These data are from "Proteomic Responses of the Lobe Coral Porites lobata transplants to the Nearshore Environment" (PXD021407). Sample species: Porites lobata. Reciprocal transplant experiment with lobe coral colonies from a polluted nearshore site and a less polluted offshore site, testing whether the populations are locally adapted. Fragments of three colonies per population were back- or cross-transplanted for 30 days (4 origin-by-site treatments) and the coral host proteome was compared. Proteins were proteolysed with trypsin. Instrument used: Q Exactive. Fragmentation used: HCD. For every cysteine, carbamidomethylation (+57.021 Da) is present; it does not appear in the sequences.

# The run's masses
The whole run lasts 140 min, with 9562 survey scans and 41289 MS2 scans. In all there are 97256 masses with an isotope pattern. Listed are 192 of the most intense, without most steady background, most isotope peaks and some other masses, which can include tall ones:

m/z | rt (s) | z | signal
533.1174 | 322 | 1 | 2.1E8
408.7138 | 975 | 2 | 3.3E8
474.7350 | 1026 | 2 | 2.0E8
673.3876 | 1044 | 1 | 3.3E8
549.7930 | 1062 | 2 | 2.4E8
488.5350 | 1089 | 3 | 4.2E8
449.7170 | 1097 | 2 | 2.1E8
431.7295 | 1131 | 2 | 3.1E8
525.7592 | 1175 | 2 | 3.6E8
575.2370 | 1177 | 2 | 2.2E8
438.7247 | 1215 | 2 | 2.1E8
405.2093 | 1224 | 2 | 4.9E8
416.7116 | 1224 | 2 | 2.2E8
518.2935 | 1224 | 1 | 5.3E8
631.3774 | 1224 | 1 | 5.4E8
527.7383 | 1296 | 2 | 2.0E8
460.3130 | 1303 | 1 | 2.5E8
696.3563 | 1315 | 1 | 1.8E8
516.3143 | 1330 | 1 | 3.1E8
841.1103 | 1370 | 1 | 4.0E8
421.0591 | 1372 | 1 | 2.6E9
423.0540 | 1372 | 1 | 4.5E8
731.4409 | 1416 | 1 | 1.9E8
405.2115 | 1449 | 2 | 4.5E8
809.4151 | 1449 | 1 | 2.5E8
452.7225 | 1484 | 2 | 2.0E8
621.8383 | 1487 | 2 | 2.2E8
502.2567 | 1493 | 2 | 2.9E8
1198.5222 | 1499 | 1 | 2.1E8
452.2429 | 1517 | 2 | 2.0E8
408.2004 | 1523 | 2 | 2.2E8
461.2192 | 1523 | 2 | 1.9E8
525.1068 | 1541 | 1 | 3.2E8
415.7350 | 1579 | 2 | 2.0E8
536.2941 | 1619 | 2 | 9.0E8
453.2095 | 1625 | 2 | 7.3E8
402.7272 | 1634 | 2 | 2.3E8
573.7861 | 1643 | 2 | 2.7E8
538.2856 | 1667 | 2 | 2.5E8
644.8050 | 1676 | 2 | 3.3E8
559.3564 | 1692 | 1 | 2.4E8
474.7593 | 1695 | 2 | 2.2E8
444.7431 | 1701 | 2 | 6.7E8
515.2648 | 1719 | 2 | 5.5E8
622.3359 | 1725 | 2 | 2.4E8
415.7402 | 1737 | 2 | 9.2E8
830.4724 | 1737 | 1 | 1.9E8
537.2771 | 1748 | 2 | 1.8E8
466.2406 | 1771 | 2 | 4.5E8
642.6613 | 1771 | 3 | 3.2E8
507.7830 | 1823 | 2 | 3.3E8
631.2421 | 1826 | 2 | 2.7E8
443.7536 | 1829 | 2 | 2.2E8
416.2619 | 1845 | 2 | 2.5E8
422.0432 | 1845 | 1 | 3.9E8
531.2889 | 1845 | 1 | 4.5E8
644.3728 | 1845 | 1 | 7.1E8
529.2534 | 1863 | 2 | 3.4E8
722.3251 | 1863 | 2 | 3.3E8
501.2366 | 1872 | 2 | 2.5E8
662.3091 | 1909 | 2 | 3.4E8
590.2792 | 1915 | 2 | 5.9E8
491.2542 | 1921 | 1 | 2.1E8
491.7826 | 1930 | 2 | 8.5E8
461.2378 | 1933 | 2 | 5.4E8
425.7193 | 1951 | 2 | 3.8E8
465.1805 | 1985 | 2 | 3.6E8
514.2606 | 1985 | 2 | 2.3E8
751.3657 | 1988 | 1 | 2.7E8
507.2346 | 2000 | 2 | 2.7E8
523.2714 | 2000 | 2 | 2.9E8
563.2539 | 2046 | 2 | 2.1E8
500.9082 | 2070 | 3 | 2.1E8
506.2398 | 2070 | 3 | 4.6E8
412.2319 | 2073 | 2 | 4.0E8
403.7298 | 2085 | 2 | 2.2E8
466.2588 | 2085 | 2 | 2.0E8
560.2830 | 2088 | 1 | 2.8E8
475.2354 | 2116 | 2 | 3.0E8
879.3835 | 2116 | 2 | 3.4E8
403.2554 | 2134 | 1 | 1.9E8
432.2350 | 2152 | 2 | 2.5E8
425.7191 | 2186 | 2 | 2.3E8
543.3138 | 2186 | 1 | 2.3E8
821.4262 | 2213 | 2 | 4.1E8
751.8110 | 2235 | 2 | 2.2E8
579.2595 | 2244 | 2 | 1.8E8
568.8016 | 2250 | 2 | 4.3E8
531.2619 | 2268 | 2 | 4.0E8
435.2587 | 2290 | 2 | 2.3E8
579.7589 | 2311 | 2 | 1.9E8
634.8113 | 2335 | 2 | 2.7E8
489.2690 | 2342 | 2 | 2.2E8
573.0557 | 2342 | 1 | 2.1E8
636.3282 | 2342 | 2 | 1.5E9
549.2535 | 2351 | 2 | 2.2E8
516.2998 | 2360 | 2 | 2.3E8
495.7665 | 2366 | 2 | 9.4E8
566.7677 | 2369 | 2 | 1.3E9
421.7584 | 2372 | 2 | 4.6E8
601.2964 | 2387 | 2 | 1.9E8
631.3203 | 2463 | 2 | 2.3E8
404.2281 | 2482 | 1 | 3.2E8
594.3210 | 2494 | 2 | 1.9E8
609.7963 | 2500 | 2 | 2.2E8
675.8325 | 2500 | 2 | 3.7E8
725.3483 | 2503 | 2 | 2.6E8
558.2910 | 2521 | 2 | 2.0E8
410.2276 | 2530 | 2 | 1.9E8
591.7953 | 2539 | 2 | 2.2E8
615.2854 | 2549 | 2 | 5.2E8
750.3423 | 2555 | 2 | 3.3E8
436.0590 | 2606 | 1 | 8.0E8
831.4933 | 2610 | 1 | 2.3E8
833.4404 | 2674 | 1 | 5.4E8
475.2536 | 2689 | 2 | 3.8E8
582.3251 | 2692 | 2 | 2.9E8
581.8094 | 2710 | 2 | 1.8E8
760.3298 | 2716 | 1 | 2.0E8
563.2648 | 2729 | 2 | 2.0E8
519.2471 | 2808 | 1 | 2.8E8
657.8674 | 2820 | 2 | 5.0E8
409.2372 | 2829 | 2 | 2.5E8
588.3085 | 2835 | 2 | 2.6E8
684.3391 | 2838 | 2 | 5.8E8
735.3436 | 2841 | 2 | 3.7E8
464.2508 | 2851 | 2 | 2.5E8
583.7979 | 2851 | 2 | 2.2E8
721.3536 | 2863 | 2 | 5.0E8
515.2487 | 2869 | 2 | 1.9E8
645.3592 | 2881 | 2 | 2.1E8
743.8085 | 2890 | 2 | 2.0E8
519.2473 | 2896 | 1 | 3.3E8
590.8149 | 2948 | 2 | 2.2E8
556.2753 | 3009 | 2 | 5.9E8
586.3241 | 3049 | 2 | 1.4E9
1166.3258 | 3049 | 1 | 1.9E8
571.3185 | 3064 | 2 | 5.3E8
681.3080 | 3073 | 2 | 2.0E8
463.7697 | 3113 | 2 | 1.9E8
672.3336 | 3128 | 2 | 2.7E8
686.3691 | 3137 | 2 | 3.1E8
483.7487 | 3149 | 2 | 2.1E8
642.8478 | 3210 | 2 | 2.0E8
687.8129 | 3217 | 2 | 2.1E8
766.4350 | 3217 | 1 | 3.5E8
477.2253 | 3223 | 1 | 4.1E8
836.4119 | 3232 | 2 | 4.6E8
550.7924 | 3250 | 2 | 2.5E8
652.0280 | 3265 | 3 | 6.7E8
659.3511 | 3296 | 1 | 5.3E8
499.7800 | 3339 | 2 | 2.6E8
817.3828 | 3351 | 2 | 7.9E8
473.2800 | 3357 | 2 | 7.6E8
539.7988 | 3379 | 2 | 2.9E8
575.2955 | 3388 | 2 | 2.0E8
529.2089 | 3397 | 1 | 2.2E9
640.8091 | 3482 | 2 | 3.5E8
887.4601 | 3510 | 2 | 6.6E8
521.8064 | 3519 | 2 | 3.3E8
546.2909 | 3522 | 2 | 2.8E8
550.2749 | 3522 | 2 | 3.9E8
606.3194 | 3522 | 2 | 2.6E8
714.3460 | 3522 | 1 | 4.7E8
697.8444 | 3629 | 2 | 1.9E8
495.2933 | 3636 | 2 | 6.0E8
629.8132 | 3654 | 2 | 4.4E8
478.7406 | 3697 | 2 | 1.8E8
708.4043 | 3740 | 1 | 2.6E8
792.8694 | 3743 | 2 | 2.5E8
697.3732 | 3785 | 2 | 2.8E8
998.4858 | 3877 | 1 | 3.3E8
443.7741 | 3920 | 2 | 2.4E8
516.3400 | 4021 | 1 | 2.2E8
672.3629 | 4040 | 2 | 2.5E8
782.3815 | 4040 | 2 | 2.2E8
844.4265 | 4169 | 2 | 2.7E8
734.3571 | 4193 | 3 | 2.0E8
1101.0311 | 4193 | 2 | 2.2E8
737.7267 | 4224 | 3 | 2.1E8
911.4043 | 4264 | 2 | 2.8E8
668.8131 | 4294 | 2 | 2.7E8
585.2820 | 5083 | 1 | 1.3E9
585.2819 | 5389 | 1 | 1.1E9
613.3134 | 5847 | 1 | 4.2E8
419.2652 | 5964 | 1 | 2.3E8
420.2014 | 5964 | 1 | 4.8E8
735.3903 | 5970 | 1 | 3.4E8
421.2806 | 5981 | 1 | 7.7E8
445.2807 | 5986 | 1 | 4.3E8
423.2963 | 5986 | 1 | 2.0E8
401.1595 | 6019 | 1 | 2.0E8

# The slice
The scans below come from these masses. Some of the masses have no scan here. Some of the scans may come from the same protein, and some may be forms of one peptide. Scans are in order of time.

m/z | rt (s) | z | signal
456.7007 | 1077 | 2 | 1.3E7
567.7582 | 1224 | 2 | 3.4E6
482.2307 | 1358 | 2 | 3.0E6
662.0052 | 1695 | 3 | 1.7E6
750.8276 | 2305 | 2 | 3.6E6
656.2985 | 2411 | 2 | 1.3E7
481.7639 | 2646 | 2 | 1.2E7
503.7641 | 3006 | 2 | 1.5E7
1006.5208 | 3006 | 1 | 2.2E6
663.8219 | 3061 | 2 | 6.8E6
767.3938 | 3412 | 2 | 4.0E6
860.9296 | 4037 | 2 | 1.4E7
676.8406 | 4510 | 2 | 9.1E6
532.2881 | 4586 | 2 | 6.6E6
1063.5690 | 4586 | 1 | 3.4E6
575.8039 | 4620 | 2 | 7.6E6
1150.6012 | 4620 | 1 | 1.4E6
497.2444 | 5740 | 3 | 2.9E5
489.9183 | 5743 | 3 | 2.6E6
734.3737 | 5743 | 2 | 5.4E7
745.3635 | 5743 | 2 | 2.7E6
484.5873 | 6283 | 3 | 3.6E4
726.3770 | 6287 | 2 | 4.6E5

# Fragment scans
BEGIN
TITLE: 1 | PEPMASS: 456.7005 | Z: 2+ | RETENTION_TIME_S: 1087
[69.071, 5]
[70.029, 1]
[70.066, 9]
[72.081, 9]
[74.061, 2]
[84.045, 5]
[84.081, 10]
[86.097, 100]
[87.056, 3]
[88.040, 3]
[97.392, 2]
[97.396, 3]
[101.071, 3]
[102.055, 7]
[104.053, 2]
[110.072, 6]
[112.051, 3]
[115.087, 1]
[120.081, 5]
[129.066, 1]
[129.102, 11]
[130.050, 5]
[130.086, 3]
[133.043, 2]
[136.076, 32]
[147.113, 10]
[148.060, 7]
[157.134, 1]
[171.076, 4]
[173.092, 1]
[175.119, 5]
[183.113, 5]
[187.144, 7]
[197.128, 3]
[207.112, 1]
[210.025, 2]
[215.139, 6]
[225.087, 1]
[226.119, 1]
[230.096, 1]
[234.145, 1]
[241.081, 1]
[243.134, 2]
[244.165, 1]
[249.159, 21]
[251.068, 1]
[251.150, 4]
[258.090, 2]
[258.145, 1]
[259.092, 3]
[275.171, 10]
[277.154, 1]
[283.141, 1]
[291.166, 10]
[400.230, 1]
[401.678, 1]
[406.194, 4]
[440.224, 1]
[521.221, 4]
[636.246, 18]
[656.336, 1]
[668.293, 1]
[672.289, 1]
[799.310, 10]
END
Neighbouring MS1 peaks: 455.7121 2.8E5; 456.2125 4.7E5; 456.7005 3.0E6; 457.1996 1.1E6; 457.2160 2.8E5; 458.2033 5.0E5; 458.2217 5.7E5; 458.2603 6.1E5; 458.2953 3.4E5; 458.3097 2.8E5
Rank 1: IYDDDGSK
Match probability: 0.99
From: EF-hand domain-containing protein (PLOB_00019195, A0ABN8RH57)
Assignments:
mz,ion
147.113,y1
234.145,y2
291.166,y3
406.194,y4
521.221,y5
636.246,y6
799.310,y7
277.154,b2
129.102,y1-H2O
130.086,y1-NH3
249.159,a2
84.081,immonium K-NH3
86.097,immonium L/I
88.040,immonium D
136.076,immonium Y

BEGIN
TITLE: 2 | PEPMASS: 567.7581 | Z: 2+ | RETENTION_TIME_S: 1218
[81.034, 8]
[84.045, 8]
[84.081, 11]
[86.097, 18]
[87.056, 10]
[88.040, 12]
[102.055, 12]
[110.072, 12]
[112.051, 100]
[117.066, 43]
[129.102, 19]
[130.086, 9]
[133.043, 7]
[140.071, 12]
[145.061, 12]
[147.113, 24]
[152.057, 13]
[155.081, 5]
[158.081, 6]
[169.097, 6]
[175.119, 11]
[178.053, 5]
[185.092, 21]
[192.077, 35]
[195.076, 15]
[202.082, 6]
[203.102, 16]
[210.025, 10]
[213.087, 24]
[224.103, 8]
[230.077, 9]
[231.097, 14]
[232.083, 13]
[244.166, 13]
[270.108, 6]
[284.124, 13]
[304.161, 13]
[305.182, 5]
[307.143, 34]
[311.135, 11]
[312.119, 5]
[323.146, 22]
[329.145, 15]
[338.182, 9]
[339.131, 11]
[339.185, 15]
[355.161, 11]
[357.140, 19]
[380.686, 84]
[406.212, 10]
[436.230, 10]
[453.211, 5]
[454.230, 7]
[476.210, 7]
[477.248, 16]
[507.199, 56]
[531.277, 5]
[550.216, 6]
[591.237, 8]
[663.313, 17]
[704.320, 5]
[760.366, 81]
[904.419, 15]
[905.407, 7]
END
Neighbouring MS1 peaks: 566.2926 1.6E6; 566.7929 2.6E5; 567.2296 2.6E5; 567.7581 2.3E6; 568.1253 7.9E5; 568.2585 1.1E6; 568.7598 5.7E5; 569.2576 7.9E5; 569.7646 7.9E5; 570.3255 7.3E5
Rank 1: ETGSPGEAVCK
Match probability: 0.99
From: UspA domain-containing protein (PLOB_00050013, A0ABN8Q301)
Assignments:
mz,ion
147.113,y1
307.143,y2
406.212,y3
477.248,y4
663.313,y6
760.366,y7
380.686,y7 2+
904.419,y9
231.097,b2
129.102,y1-H2O
130.086,y1-NH3
213.087,b2-H2O
270.108,b3-H2O
357.140,b4-H2O
102.055,a1
203.102,a2
284.124,PGE internal
355.161,PGEA internal
454.230,PGEAV internal
84.045,immonium E-H2O
84.081,immonium K-NH3
133.043,immonium C(cam)

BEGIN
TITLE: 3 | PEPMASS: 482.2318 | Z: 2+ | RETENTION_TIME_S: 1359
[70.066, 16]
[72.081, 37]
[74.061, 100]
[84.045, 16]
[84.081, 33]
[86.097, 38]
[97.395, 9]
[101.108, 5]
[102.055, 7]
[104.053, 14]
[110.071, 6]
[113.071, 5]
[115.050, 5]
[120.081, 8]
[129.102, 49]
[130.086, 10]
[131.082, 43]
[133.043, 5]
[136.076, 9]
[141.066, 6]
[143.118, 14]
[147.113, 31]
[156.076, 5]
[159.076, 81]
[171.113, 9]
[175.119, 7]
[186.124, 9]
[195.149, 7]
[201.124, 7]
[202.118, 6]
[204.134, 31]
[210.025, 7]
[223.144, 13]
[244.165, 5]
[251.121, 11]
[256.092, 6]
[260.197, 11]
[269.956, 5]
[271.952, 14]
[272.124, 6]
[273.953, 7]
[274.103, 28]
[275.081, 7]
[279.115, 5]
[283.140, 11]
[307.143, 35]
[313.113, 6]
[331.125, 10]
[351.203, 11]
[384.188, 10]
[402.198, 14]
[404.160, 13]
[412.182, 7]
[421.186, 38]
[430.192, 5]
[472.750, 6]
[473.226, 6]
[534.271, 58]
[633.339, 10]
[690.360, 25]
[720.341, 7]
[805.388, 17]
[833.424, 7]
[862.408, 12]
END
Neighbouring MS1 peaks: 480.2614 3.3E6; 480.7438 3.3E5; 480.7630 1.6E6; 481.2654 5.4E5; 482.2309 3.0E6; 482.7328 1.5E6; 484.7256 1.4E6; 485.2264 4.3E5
Rank 1: TGDGVINCK
Match probability: 0.99
From: EF-hand domain-containing protein (PLOB_00019195, A0ABN8RH57)
Assignments:
mz,ion
147.113,y1
307.143,y2
421.186,y3
534.271,y4
633.339,y5
690.360,y6
805.388,y7
862.408,y8
159.076,b2
274.103,b3
331.125,b4
430.192,b5
129.102,y1-H2O
130.086,y1-NH3
404.160,y3-NH3
141.066,b2-H2O
256.092,b3-H2O
313.113,b4-H2O
412.182,b5-H2O
74.061,a1
131.082,a2
402.198,a5
473.226,p-H2O 2+
272.124,DGV internal
275.081,NC internal
72.081,immonium V
84.081,immonium K-NH3
86.097,immonium L/I
101.108,immonium K
133.043,immonium C(cam)

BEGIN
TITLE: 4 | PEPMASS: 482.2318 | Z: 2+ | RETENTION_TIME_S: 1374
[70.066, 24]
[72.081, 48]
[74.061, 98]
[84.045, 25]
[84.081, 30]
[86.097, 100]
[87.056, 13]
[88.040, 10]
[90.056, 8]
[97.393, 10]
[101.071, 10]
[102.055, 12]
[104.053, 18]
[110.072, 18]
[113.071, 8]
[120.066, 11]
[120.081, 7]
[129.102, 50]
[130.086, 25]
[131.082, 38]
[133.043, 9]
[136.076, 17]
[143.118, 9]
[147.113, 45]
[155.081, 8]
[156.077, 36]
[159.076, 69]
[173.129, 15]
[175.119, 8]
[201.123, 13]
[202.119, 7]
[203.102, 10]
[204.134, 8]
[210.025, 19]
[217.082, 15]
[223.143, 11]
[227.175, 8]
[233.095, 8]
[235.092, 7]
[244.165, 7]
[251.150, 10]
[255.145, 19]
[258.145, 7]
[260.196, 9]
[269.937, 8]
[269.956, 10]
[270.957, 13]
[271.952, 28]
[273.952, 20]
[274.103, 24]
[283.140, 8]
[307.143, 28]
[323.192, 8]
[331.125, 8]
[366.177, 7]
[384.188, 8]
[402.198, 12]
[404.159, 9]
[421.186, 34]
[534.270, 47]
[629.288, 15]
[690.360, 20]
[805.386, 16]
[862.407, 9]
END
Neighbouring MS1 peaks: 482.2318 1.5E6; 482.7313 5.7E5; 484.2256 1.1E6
Same precursor as scan 3 and at about the same time. The peaks in common include scan 3's b4, y1, y2, y3, y4, y6, y7 and y8.
Rank 1: TGDGVINCK
Match probability: 0.99
From: EF-hand domain-containing protein (PLOB_00019195, A0ABN8RH57)
Assignments:
mz,ion
147.113,y1
307.143,y2
421.186,y3
534.270,y4
690.360,y6
805.386,y7
862.407,y8
159.076,b2
274.103,b3
331.125,b4
129.102,y1-H2O
130.086,y1-NH3
404.159,y3-NH3
74.061,a1
131.082,a2
72.081,immonium V
84.081,immonium K-NH3
86.097,immonium L/I
87.056,immonium N
88.040,immonium D
133.043,immonium C(cam)

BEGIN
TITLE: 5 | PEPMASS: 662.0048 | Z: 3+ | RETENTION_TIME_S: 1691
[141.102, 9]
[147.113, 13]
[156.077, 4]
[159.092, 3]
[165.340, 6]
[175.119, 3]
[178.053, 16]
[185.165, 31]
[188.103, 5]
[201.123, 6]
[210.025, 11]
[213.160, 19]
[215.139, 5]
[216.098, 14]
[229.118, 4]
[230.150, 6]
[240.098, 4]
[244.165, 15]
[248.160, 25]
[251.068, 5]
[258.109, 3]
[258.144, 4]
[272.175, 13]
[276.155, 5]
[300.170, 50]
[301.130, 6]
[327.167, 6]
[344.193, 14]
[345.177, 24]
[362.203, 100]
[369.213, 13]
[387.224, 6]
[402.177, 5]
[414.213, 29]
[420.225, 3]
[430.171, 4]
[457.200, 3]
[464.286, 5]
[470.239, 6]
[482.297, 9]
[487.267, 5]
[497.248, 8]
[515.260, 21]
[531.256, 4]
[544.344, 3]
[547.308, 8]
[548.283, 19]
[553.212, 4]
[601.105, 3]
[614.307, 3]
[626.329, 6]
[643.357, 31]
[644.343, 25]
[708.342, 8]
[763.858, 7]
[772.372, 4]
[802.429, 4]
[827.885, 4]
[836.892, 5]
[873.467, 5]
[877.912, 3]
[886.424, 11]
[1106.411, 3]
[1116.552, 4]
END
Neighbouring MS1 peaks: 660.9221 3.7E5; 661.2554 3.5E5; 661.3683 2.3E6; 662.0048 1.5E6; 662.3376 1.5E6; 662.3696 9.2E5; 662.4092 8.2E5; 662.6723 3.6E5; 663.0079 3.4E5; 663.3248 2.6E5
Rank 1: VIVEQGNQNEAEETAKPK
Match probability: 0.99
From: Uncharacterized protein (PLOB_00043950, A0ABN8PI92)
Assignments:
mz,ion
147.113,y1
244.165,y2
544.344,y5
802.429,y7
873.467,y8
1116.552,y10
708.342,y13 2+
772.372,y14 2+
836.892,y15 2+
886.424,y16 2+
213.160,b2
763.858,y14-NH3 2+
827.885,y15-H2O 2+
877.912,y16-NH3 2+
185.165,a2

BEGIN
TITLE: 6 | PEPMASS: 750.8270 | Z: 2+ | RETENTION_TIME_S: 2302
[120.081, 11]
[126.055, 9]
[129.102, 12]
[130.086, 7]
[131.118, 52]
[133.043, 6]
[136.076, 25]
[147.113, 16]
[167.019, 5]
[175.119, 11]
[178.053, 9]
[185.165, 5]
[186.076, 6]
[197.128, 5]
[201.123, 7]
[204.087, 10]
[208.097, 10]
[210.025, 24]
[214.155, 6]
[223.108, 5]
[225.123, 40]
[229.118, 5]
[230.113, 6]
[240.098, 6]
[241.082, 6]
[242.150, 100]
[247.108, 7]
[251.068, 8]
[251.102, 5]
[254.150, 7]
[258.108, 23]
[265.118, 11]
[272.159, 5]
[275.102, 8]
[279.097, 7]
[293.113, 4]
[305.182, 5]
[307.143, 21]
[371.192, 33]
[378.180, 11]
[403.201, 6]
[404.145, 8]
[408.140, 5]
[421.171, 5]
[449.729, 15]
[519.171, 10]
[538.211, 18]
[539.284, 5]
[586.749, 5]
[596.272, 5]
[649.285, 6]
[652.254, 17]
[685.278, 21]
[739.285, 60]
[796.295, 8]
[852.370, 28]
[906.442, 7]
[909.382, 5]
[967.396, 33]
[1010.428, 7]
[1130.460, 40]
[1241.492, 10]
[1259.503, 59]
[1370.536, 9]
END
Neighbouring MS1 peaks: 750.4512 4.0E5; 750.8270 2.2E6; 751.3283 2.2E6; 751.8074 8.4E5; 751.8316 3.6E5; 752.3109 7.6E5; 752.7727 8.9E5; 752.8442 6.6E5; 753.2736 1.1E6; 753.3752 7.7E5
Rank 1: IQEYDISNCACK
Match probability: 0.99
From: Platelet-derived growth factor (PDGF) family profile domain-containing protein (PLOB_00012808, A0ABN8R2Y2)
Assignments:
mz,ion
147.113,y1
307.143,y2
378.180,y3
538.211,y4
652.254,y5
739.285,y6
852.370,y7
967.396,y8
1130.460,y9
1259.503,y10
242.150,b2
371.192,b3
649.285,b5
129.102,y1-H2O
130.086,y1-NH3
1241.492,y10-H2O
1370.536,y11-NH3
685.278,y11-H2O 2+
225.123,b2-NH3
214.155,a2
201.123,IS internal
229.118,DI internal
230.113,QE-CO internal
240.098,QE-H2O internal
251.102,YD-CO internal
258.108,QE internal
265.118,EY-CO internal
275.102,EY-H2O internal
279.097,YD internal
293.113,EY internal
408.140,EYD internal
421.171,QEY internal
133.043,immonium C(cam)
136.076,immonium Y

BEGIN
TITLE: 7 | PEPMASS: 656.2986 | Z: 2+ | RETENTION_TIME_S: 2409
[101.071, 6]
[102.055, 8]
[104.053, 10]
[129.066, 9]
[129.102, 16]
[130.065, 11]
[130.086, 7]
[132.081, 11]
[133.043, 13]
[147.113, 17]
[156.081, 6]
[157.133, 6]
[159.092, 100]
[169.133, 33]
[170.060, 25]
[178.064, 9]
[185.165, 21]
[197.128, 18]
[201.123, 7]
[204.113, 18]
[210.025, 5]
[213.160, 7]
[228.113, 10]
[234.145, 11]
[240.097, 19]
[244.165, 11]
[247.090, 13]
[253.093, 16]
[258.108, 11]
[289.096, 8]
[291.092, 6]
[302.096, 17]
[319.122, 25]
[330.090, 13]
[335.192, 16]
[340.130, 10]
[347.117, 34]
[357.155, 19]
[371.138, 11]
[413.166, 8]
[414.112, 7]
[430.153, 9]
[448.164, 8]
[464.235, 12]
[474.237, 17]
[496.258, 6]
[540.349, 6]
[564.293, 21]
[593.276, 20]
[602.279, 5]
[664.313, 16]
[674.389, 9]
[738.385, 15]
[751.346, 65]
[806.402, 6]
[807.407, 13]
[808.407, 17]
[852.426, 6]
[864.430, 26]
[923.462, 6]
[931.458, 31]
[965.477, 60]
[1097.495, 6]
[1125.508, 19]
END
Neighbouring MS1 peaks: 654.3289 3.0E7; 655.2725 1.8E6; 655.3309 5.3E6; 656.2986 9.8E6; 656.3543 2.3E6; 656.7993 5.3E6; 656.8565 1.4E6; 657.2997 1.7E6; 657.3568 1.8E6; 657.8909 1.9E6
Rank 1: WCTISAEETSK
Match probability: 0.99
From: Transferrin-like domain-containing protein (PLOB_00017439, A0ABN8RB63)
Assignments:
mz,ion
147.113,y1
234.145,y2
335.192,y3
464.235,y4
593.276,y5
664.313,y6
751.346,y7
864.430,y8
965.477,y9
1125.508,y10
347.117,b2
448.164,b3
129.102,y1-H2O
130.086,y1-NH3
474.237,y9-H2O 2+
430.153,b3-H2O
319.122,a2
201.123,IS internal
102.055,immonium E
133.043,immonium C(cam)
159.092,immonium W

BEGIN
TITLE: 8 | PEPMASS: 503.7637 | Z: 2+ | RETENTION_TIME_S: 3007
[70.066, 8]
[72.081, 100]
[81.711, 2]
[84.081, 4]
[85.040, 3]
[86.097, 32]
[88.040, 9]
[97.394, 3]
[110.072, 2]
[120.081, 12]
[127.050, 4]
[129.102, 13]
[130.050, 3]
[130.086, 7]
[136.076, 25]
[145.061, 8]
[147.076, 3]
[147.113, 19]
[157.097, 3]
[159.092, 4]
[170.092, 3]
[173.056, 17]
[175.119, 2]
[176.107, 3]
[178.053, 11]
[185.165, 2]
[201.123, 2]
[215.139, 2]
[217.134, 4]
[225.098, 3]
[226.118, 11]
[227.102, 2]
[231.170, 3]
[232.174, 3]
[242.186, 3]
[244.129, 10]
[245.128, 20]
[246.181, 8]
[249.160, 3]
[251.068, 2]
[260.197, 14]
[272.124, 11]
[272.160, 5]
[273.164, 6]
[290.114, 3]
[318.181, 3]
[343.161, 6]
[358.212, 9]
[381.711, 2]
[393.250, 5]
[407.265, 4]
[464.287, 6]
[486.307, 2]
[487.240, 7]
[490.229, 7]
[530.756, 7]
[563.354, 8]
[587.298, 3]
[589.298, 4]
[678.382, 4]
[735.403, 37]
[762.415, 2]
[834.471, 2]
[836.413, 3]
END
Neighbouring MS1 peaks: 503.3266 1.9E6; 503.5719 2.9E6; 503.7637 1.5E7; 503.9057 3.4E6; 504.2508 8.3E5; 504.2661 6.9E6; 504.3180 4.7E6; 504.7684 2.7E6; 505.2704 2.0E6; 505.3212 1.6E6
Rank 1: DGVGDVAFVK
Match probability: 0.99
From: Transferrin-like domain-containing protein (PLOB_00017439, A0ABN8RB63)
Assignments:
mz,ion
147.113,y1
246.181,y2
393.250,y3
464.287,y4
563.354,y5
678.382,y6
735.403,y7
834.471,y8
173.056,b2
272.124,b3
129.102,y1-H2O
130.086,y1-NH3
88.040,a1
145.061,a2
244.129,a3
157.097,GV internal
318.181,VAF internal
343.161,GDVA internal
72.081,immonium V
84.081,immonium K-NH3
120.081,immonium F

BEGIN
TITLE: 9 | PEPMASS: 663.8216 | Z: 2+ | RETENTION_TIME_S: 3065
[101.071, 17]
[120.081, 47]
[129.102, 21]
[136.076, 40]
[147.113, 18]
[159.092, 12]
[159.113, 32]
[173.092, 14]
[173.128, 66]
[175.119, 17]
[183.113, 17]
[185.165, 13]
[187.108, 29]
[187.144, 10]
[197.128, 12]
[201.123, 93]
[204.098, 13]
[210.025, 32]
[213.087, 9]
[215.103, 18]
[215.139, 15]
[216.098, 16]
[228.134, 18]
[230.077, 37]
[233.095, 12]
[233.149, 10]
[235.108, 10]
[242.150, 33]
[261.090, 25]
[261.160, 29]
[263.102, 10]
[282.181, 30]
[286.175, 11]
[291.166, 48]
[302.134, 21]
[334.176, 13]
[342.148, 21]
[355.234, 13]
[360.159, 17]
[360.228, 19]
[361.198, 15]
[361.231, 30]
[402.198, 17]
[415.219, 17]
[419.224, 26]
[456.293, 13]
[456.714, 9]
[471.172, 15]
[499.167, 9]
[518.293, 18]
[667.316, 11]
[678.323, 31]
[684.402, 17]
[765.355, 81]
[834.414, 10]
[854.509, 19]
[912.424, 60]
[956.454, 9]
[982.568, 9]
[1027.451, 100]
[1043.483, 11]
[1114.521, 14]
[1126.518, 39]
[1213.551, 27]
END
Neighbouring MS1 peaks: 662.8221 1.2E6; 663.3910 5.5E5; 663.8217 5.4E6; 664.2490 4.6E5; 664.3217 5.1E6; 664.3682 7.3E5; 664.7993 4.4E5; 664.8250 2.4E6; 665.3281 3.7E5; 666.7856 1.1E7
Rank 1: LSVDFSCVQGSK
Match probability: 0.99
From: Transferrin-like domain-containing protein (PLOB_00017439, A0ABN8RB63)
Assignments:
mz,ion
147.113,y1
291.166,y3
419.224,y4
518.293,y5
678.323,y6
765.355,y7
912.424,y8
456.714,y8 2+
1027.451,y9
1126.518,y10
1213.551,y11
201.123,b2
415.219,b4
129.102,y1-H2O
402.198,y4-NH3
183.113,b2-H2O
282.181,b3-H2O
173.128,a2
159.113,SV-CO internal
187.108,SV internal
215.103,VD internal
228.134,VQ internal
235.108,FS internal
263.102,DF internal
302.134,SVD internal
101.071,immonium Q
120.081,immonium F

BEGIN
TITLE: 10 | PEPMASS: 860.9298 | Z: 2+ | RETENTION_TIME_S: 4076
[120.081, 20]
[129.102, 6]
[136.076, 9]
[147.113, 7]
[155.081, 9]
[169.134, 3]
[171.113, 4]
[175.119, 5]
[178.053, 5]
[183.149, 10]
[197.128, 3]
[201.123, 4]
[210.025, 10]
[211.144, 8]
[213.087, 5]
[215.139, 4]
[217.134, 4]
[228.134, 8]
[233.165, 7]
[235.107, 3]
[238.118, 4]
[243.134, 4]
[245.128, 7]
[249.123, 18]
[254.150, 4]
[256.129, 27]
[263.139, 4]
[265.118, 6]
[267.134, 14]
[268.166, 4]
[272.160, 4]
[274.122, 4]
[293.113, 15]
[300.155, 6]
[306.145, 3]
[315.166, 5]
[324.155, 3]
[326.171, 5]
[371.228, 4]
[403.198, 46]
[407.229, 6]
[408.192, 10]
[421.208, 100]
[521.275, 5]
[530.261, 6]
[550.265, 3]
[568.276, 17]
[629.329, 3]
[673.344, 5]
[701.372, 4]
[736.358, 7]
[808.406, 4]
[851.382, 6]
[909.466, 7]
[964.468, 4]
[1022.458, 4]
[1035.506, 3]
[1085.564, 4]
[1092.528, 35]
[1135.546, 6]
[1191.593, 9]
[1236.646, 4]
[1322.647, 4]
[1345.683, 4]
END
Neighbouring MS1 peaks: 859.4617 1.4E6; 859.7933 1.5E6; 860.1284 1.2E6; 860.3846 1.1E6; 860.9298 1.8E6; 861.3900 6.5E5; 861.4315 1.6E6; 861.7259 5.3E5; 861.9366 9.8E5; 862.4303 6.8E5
Rank 1: DFGPLVGAIDQGTSSTR
Match probability: 0.90
From: glycerol kinase (PLOB_00013614, A0ABN8NG47)
Assignments:
mz,ion
175.119,y1
736.358,y7
851.382,y8
964.468,y9
1035.506,y10
1092.528,y11
1191.593,y12
701.372,y14 2+
530.261,b5
629.329,b6
235.107,a2
120.081,immonium F

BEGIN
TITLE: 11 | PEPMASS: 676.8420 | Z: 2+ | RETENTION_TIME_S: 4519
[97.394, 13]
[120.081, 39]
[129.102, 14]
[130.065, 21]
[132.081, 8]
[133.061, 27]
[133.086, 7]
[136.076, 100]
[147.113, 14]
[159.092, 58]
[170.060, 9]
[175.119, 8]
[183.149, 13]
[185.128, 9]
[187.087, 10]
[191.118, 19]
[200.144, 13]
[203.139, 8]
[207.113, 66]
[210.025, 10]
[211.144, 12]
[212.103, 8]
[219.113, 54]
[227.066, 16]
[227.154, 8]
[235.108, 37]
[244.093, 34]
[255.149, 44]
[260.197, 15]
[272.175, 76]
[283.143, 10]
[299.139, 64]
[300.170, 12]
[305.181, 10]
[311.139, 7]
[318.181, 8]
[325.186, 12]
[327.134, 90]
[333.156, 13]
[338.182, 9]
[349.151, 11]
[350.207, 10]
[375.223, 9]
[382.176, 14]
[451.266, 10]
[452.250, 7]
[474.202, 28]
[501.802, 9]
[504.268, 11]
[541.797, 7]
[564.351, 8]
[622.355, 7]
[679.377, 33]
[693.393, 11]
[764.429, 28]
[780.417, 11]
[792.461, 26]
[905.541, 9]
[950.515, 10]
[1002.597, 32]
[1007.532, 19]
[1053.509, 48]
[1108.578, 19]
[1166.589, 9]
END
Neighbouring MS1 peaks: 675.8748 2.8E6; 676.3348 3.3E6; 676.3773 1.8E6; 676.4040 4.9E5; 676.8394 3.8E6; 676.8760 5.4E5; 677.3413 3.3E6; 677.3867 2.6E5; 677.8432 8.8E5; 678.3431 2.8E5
Rank 1: WLGTDYLEDLK
Match probability: 0.99
From: Transferrin-like domain-containing protein (PLOB_00017439, A0ABN8RB63)
Assignments:
mz,ion
147.113,y1
260.197,y2
375.223,y3
504.268,y4
780.417,y6
1053.509,y9
1166.589,y10
300.170,b2
129.102,y1-H2O
272.175,a2
136.076,immonium Y
159.092,immonium W

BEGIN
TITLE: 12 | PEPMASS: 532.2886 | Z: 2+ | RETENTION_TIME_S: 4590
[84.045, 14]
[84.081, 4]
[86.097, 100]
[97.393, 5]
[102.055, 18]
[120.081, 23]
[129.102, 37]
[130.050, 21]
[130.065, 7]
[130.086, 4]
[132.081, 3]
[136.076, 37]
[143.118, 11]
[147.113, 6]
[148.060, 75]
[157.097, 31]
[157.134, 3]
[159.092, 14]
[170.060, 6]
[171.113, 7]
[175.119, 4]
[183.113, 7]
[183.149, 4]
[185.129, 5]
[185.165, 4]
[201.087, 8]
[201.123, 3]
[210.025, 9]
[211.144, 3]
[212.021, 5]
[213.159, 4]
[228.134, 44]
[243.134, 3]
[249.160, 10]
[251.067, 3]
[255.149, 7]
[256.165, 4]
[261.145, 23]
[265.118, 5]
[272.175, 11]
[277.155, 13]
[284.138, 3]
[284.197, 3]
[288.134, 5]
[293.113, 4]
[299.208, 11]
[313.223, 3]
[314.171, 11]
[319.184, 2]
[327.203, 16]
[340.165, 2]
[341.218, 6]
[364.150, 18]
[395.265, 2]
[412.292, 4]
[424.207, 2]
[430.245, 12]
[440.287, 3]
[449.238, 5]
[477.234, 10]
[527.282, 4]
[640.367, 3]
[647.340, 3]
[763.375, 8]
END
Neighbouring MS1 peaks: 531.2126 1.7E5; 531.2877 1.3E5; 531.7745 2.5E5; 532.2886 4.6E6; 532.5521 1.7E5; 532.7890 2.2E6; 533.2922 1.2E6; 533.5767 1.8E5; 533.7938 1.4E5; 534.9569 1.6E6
Rank 1: GVAVIAEYLE
Match probability: 0.99
From: Profilin (PLOB_00014930, A0ABN8NEQ9)
Assignments:
mz,ion
148.060,y1
261.145,y2
424.207,y3
157.097,b2
228.134,b3
327.203,b4
440.287,b5
640.367,b7
130.050,y1-H2O
243.134,y2-H2O
129.102,a2
299.208,a4
412.292,a5
143.118,VA-CO internal
157.134,IA-CO internal
171.113,VA internal
185.129,IA internal
185.165,VI-CO internal
201.087,AE internal
213.159,VI internal
249.160,YL-CO internal
265.118,EY-CO internal
277.155,YL internal
284.197,AVI internal
293.113,EY internal
314.171,IAE internal
364.150,AEY internal
477.234,IAEY internal
84.045,immonium E-H2O
86.097,immonium L/I
102.055,immonium E
136.076,immonium Y

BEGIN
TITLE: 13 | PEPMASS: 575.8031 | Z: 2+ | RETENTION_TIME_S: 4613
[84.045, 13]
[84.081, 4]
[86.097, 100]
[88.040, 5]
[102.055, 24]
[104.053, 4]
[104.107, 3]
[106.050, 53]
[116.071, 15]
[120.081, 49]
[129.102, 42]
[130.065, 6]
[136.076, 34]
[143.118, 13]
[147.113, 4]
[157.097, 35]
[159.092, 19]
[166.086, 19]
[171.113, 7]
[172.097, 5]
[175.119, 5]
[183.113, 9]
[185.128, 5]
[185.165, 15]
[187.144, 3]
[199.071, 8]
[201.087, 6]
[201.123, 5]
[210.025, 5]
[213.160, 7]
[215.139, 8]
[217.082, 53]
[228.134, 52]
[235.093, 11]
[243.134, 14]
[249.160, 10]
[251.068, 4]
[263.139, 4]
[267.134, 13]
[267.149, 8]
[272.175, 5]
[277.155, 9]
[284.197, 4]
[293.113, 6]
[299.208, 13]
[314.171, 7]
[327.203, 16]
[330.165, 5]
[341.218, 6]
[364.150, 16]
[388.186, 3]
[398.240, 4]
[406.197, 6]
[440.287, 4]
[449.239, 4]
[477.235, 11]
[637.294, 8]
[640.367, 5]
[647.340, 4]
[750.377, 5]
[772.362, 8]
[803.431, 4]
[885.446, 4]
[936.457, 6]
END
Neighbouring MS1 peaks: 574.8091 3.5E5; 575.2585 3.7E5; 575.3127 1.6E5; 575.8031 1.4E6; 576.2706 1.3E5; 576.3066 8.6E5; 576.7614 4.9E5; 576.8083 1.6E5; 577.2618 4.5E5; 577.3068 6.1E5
Against scan 12, this peptide measures about 87.03 Da heavier. Recurring here: scan 12's b2, b3, b4, b5 and b7. Moved by the same mass: scan 12's y1 to 235.093 (y2 here).
Rank 1: GVAVIAEYLES
Match probability: 0.99
From: Profilin (PLOB_00014930, A0ABN8NEQ9)
Assignments:
mz,ion
106.050,y1
235.093,y2
157.097,b2
228.134,b3
327.203,b4
440.287,b5
640.367,b7
803.431,b8
88.040,y1-H2O
217.082,y2-H2O
330.165,y3-H2O
129.102,a2
299.208,a4
143.118,VA-CO internal
171.113,VA internal
185.128,IA internal
185.165,VI-CO internal
201.087,AE internal
213.160,VI internal
215.139,LE-CO internal
243.134,LE internal
249.160,YL-CO internal
277.155,YL internal
284.197,AVI internal
293.113,EY internal
314.171,IAE internal
364.150,AEY internal
388.186,EYL-H2O internal
406.197,EYL internal
477.235,IAEY internal
84.045,immonium E-H2O
86.097,immonium L/I
102.055,immonium E
136.076,immonium Y

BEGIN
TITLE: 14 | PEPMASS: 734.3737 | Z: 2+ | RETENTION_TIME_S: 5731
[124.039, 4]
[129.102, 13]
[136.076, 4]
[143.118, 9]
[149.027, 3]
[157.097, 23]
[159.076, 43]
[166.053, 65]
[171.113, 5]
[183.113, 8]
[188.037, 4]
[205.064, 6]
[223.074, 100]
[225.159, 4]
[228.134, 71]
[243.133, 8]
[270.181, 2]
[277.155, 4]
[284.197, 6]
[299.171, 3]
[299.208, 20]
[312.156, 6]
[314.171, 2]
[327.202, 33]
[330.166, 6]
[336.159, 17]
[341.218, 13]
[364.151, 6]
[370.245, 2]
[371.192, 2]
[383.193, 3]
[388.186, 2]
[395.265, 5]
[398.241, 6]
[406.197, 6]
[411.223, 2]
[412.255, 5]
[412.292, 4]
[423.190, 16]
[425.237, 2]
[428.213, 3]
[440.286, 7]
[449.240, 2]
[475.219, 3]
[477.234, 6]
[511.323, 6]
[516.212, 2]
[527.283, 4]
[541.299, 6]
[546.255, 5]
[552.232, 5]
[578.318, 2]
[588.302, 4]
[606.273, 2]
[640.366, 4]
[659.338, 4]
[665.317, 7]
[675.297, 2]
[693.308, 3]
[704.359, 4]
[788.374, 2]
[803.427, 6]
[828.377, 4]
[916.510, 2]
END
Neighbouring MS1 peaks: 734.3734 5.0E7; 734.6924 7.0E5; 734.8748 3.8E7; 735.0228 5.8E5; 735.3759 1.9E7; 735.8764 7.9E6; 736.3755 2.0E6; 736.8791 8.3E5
Against scan 13, this peptide measures about 317.14 Da heavier. Shared peaks include that scan's b2, b3, b4, b5, b7 and b8. Moved by the same mass: that scan's y1 to 423.190 (y4 here), y2 to 552.232 (y5 here).
Rank 1: GVAVIAEYLESLGM(+15.99)
Match probability: 0.99
From: Profilin (PLOB_00014930, A0ABN8NEQ9)
Assignments:
mz,ion
166.053,y1
223.074,y2
336.159,y3
423.190,y4
552.232,y5
665.317,y6
828.377,y7
157.097,b2
228.134,b3
327.202,b4
440.286,b5
511.323,b6
640.366,b7
803.427,b8
916.510,b9
159.076,y2-CH4SO
205.064,y2-H2O
129.102,a2
299.208,a4
412.292,a5
143.118,VA-CO internal
171.113,VA internal
243.133,LE internal
270.181,VAV internal
277.155,YL internal
284.197,AVI internal
312.156,LES-H2O internal
314.171,IAE internal
330.166,LES internal
364.151,AEY internal
388.186,EYL-H2O internal
406.197,EYL internal
477.234,IAEY internal
136.076,immonium Y

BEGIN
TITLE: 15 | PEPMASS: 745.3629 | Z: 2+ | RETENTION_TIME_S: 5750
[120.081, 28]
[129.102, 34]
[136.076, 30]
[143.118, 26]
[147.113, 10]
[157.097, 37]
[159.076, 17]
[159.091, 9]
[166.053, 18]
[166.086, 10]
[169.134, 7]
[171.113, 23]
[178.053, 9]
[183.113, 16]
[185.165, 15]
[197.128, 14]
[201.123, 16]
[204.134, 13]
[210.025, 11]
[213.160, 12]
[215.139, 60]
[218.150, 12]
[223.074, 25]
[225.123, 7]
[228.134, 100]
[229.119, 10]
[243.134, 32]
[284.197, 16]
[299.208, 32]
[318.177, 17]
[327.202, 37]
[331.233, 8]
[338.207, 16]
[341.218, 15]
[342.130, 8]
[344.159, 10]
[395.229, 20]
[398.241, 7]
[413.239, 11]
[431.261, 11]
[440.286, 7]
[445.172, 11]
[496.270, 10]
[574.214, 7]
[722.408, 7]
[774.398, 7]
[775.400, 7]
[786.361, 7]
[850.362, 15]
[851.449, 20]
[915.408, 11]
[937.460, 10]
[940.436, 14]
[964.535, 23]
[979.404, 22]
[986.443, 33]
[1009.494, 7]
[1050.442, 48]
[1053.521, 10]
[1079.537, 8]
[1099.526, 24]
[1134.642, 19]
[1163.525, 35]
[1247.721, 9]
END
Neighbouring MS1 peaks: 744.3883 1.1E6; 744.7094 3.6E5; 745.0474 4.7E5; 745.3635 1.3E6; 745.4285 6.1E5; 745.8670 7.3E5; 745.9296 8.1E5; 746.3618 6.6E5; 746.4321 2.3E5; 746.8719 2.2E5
Against scan 14, this peptide measures about 21.98 Da heavier. The peaks in common include that scan's b2, b3, b4, b5, y1 and y2. Moved by the same mass: that scan's y5 to 574.214, y7 to 850.362.
Rank 1: GVAVIAEYLESLGM(+15.99) + a sodium ion in place of a proton (+21.982 Da) (site open)
Match probability: 0.90
From: Profilin (PLOB_00014930, A0ABN8NEQ9)
Assignments:
mz,ion
166.053,y1
223.074,y2
574.214,y5
850.362,y7
979.404,y8
1050.442,y9
1163.525,y10
157.097,b2
228.134,b3
327.202,b4
440.286,b5
159.076,y2-CH4SO
786.361,y7-CH4SO
915.408,y8-CH4SO
986.443,y9-CH4SO
1099.526,y10-CH4SO
129.102,a2
299.208,a4
284.197,AVI internal
413.239,VIAE internal
136.076,immonium Y

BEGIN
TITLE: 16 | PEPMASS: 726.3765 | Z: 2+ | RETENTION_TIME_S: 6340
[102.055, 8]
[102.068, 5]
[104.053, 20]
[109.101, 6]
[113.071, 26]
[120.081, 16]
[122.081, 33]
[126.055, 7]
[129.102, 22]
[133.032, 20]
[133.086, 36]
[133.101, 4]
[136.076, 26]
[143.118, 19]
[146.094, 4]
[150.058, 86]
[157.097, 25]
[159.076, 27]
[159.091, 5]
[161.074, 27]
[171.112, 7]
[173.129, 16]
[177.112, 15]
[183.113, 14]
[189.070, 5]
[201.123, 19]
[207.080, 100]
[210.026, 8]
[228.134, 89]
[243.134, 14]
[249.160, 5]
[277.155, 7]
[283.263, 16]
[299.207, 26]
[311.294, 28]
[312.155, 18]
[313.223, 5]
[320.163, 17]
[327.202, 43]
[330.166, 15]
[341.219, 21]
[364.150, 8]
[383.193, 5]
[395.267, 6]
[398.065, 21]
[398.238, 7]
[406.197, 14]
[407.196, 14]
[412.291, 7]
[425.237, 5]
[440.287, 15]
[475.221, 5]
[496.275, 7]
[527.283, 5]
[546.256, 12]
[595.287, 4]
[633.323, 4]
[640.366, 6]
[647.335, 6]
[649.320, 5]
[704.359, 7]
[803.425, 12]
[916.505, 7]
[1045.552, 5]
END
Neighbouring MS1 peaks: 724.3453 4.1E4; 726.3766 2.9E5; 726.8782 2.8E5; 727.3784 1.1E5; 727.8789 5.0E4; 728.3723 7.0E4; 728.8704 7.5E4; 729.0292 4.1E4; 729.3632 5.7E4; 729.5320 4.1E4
Relative to scan 14, this peptide measures about 15.99 Da lighter. Recurring here: scan 14's b2, b3, b4, b5, b7, b8 and b9. Moved by the same mass: scan 14's y1 to 150.058, y2 to 207.080, y3 to 320.163, y4 to 407.196, y6 to 649.320.
Rank 1: GVAVIAEYLESLGM
Match probability: 0.99
From: Profilin (PLOB_00014930, A0ABN8NEQ9)
Assignments:
mz,ion
150.058,y1
207.080,y2
320.163,y3
407.196,y4
649.320,y6
157.097,b2
228.134,b3
327.202,b4
440.287,b5
640.366,b7
803.425,b8
916.505,b9
1045.552,b10
189.070,y2-H2O
129.102,a2
299.207,a4
412.291,a5
143.118,VA-CO internal
171.112,VA internal
173.129,SL-CO internal
183.113,SL-H2O internal
201.123,SL internal
243.134,LE internal
249.160,YL-CO internal
277.155,YL internal
312.155,LES-H2O internal
330.166,LES internal
364.150,AEY internal
406.197,EYL internal
102.055,immonium E
104.053,immonium M
136.076,immonium Y

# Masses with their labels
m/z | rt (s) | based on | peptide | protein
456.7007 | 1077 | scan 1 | IYDDDGSK | EF-hand domain-containing protein (A0ABN8RH57)
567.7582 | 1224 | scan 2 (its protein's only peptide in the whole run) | ETGSPGEAVCK | UspA domain-containing protein (A0ABN8Q301) (rests on one peptide)
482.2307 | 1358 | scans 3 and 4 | TGDGVINCK | EF-hand domain-containing protein (A0ABN8RH57)
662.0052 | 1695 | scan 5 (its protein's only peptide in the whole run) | VIVEQGNQNEAEETAKPK | Uncharacterized protein (A0ABN8PI92) (rests on one peptide)
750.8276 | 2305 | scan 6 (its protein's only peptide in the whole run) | IQEYDISNCACK | Platelet-derived growth factor (PDGF) family profile domain-containing protein (A0ABN8R2Y2) (rests on one peptide)
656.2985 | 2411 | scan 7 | WCTISAEETSK | Transferrin-like domain-containing protein (A0ABN8RB63)
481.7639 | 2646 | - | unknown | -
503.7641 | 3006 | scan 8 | DGVGDVAFVK | Transferrin-like domain-containing protein (A0ABN8RB63)
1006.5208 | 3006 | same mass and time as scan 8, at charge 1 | DGVGDVAFVK | Transferrin-like domain-containing protein (A0ABN8RB63)
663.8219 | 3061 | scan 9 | LSVDFSCVQGSK | Transferrin-like domain-containing protein (A0ABN8RB63)
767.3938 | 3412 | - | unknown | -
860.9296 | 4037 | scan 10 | DFGPLVGAIDQGTSSTR | glycerol kinase (A0ABN8NG47)
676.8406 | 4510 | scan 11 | WLGTDYLEDLK | Transferrin-like domain-containing protein (A0ABN8RB63)
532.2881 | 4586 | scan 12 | GVAVIAEYLE | Profilin (A0ABN8NEQ9)
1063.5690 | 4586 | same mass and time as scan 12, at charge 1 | GVAVIAEYLE | Profilin (A0ABN8NEQ9)
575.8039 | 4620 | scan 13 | GVAVIAEYLES | Profilin (A0ABN8NEQ9)
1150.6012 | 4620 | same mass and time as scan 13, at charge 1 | GVAVIAEYLES | Profilin (A0ABN8NEQ9)
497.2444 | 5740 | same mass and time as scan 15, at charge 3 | GVAVIAEYLESLGM(+15.99), carrying a sodium ion in place of a proton (+21.982 Da) at an undetermined site | Profilin (A0ABN8NEQ9)
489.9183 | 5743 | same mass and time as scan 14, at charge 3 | GVAVIAEYLESLGM(+15.99) | Profilin (A0ABN8NEQ9)
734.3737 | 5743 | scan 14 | GVAVIAEYLESLGM(+15.99) | Profilin (A0ABN8NEQ9)
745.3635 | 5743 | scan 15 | GVAVIAEYLESLGM(+15.99) with a sodium ion in place of a proton (+21.982 Da); the site is not settled | Profilin (A0ABN8NEQ9)
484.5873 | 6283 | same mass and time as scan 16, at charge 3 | GVAVIAEYLESLGM | Profilin (A0ABN8NEQ9)
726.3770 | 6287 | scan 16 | GVAVIAEYLESLGM | Profilin (A0ABN8NEQ9)

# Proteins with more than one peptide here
- Scans 1, 3 and 4: 2 peptides of EF-hand domain-containing protein (PLOB_00019195, A0ABN8RH57). These scans cover residues 32-39 and 108-116 of its 190 residues.
- Scans 7, 8, 9 and 11: 4 peptides of Transferrin-like domain-containing protein (PLOB_00017439, A0ABN8RB63). These scans cover residues 32-42, 59-70, 228-237 and 342-352 of its 396 residues.
- Scans 12, 13, 14, 15 and 16: 3 peptides of Profilin (PLOB_00014930, A0ABN8NEQ9). These scans cover residues 127-140 of its 140 residues.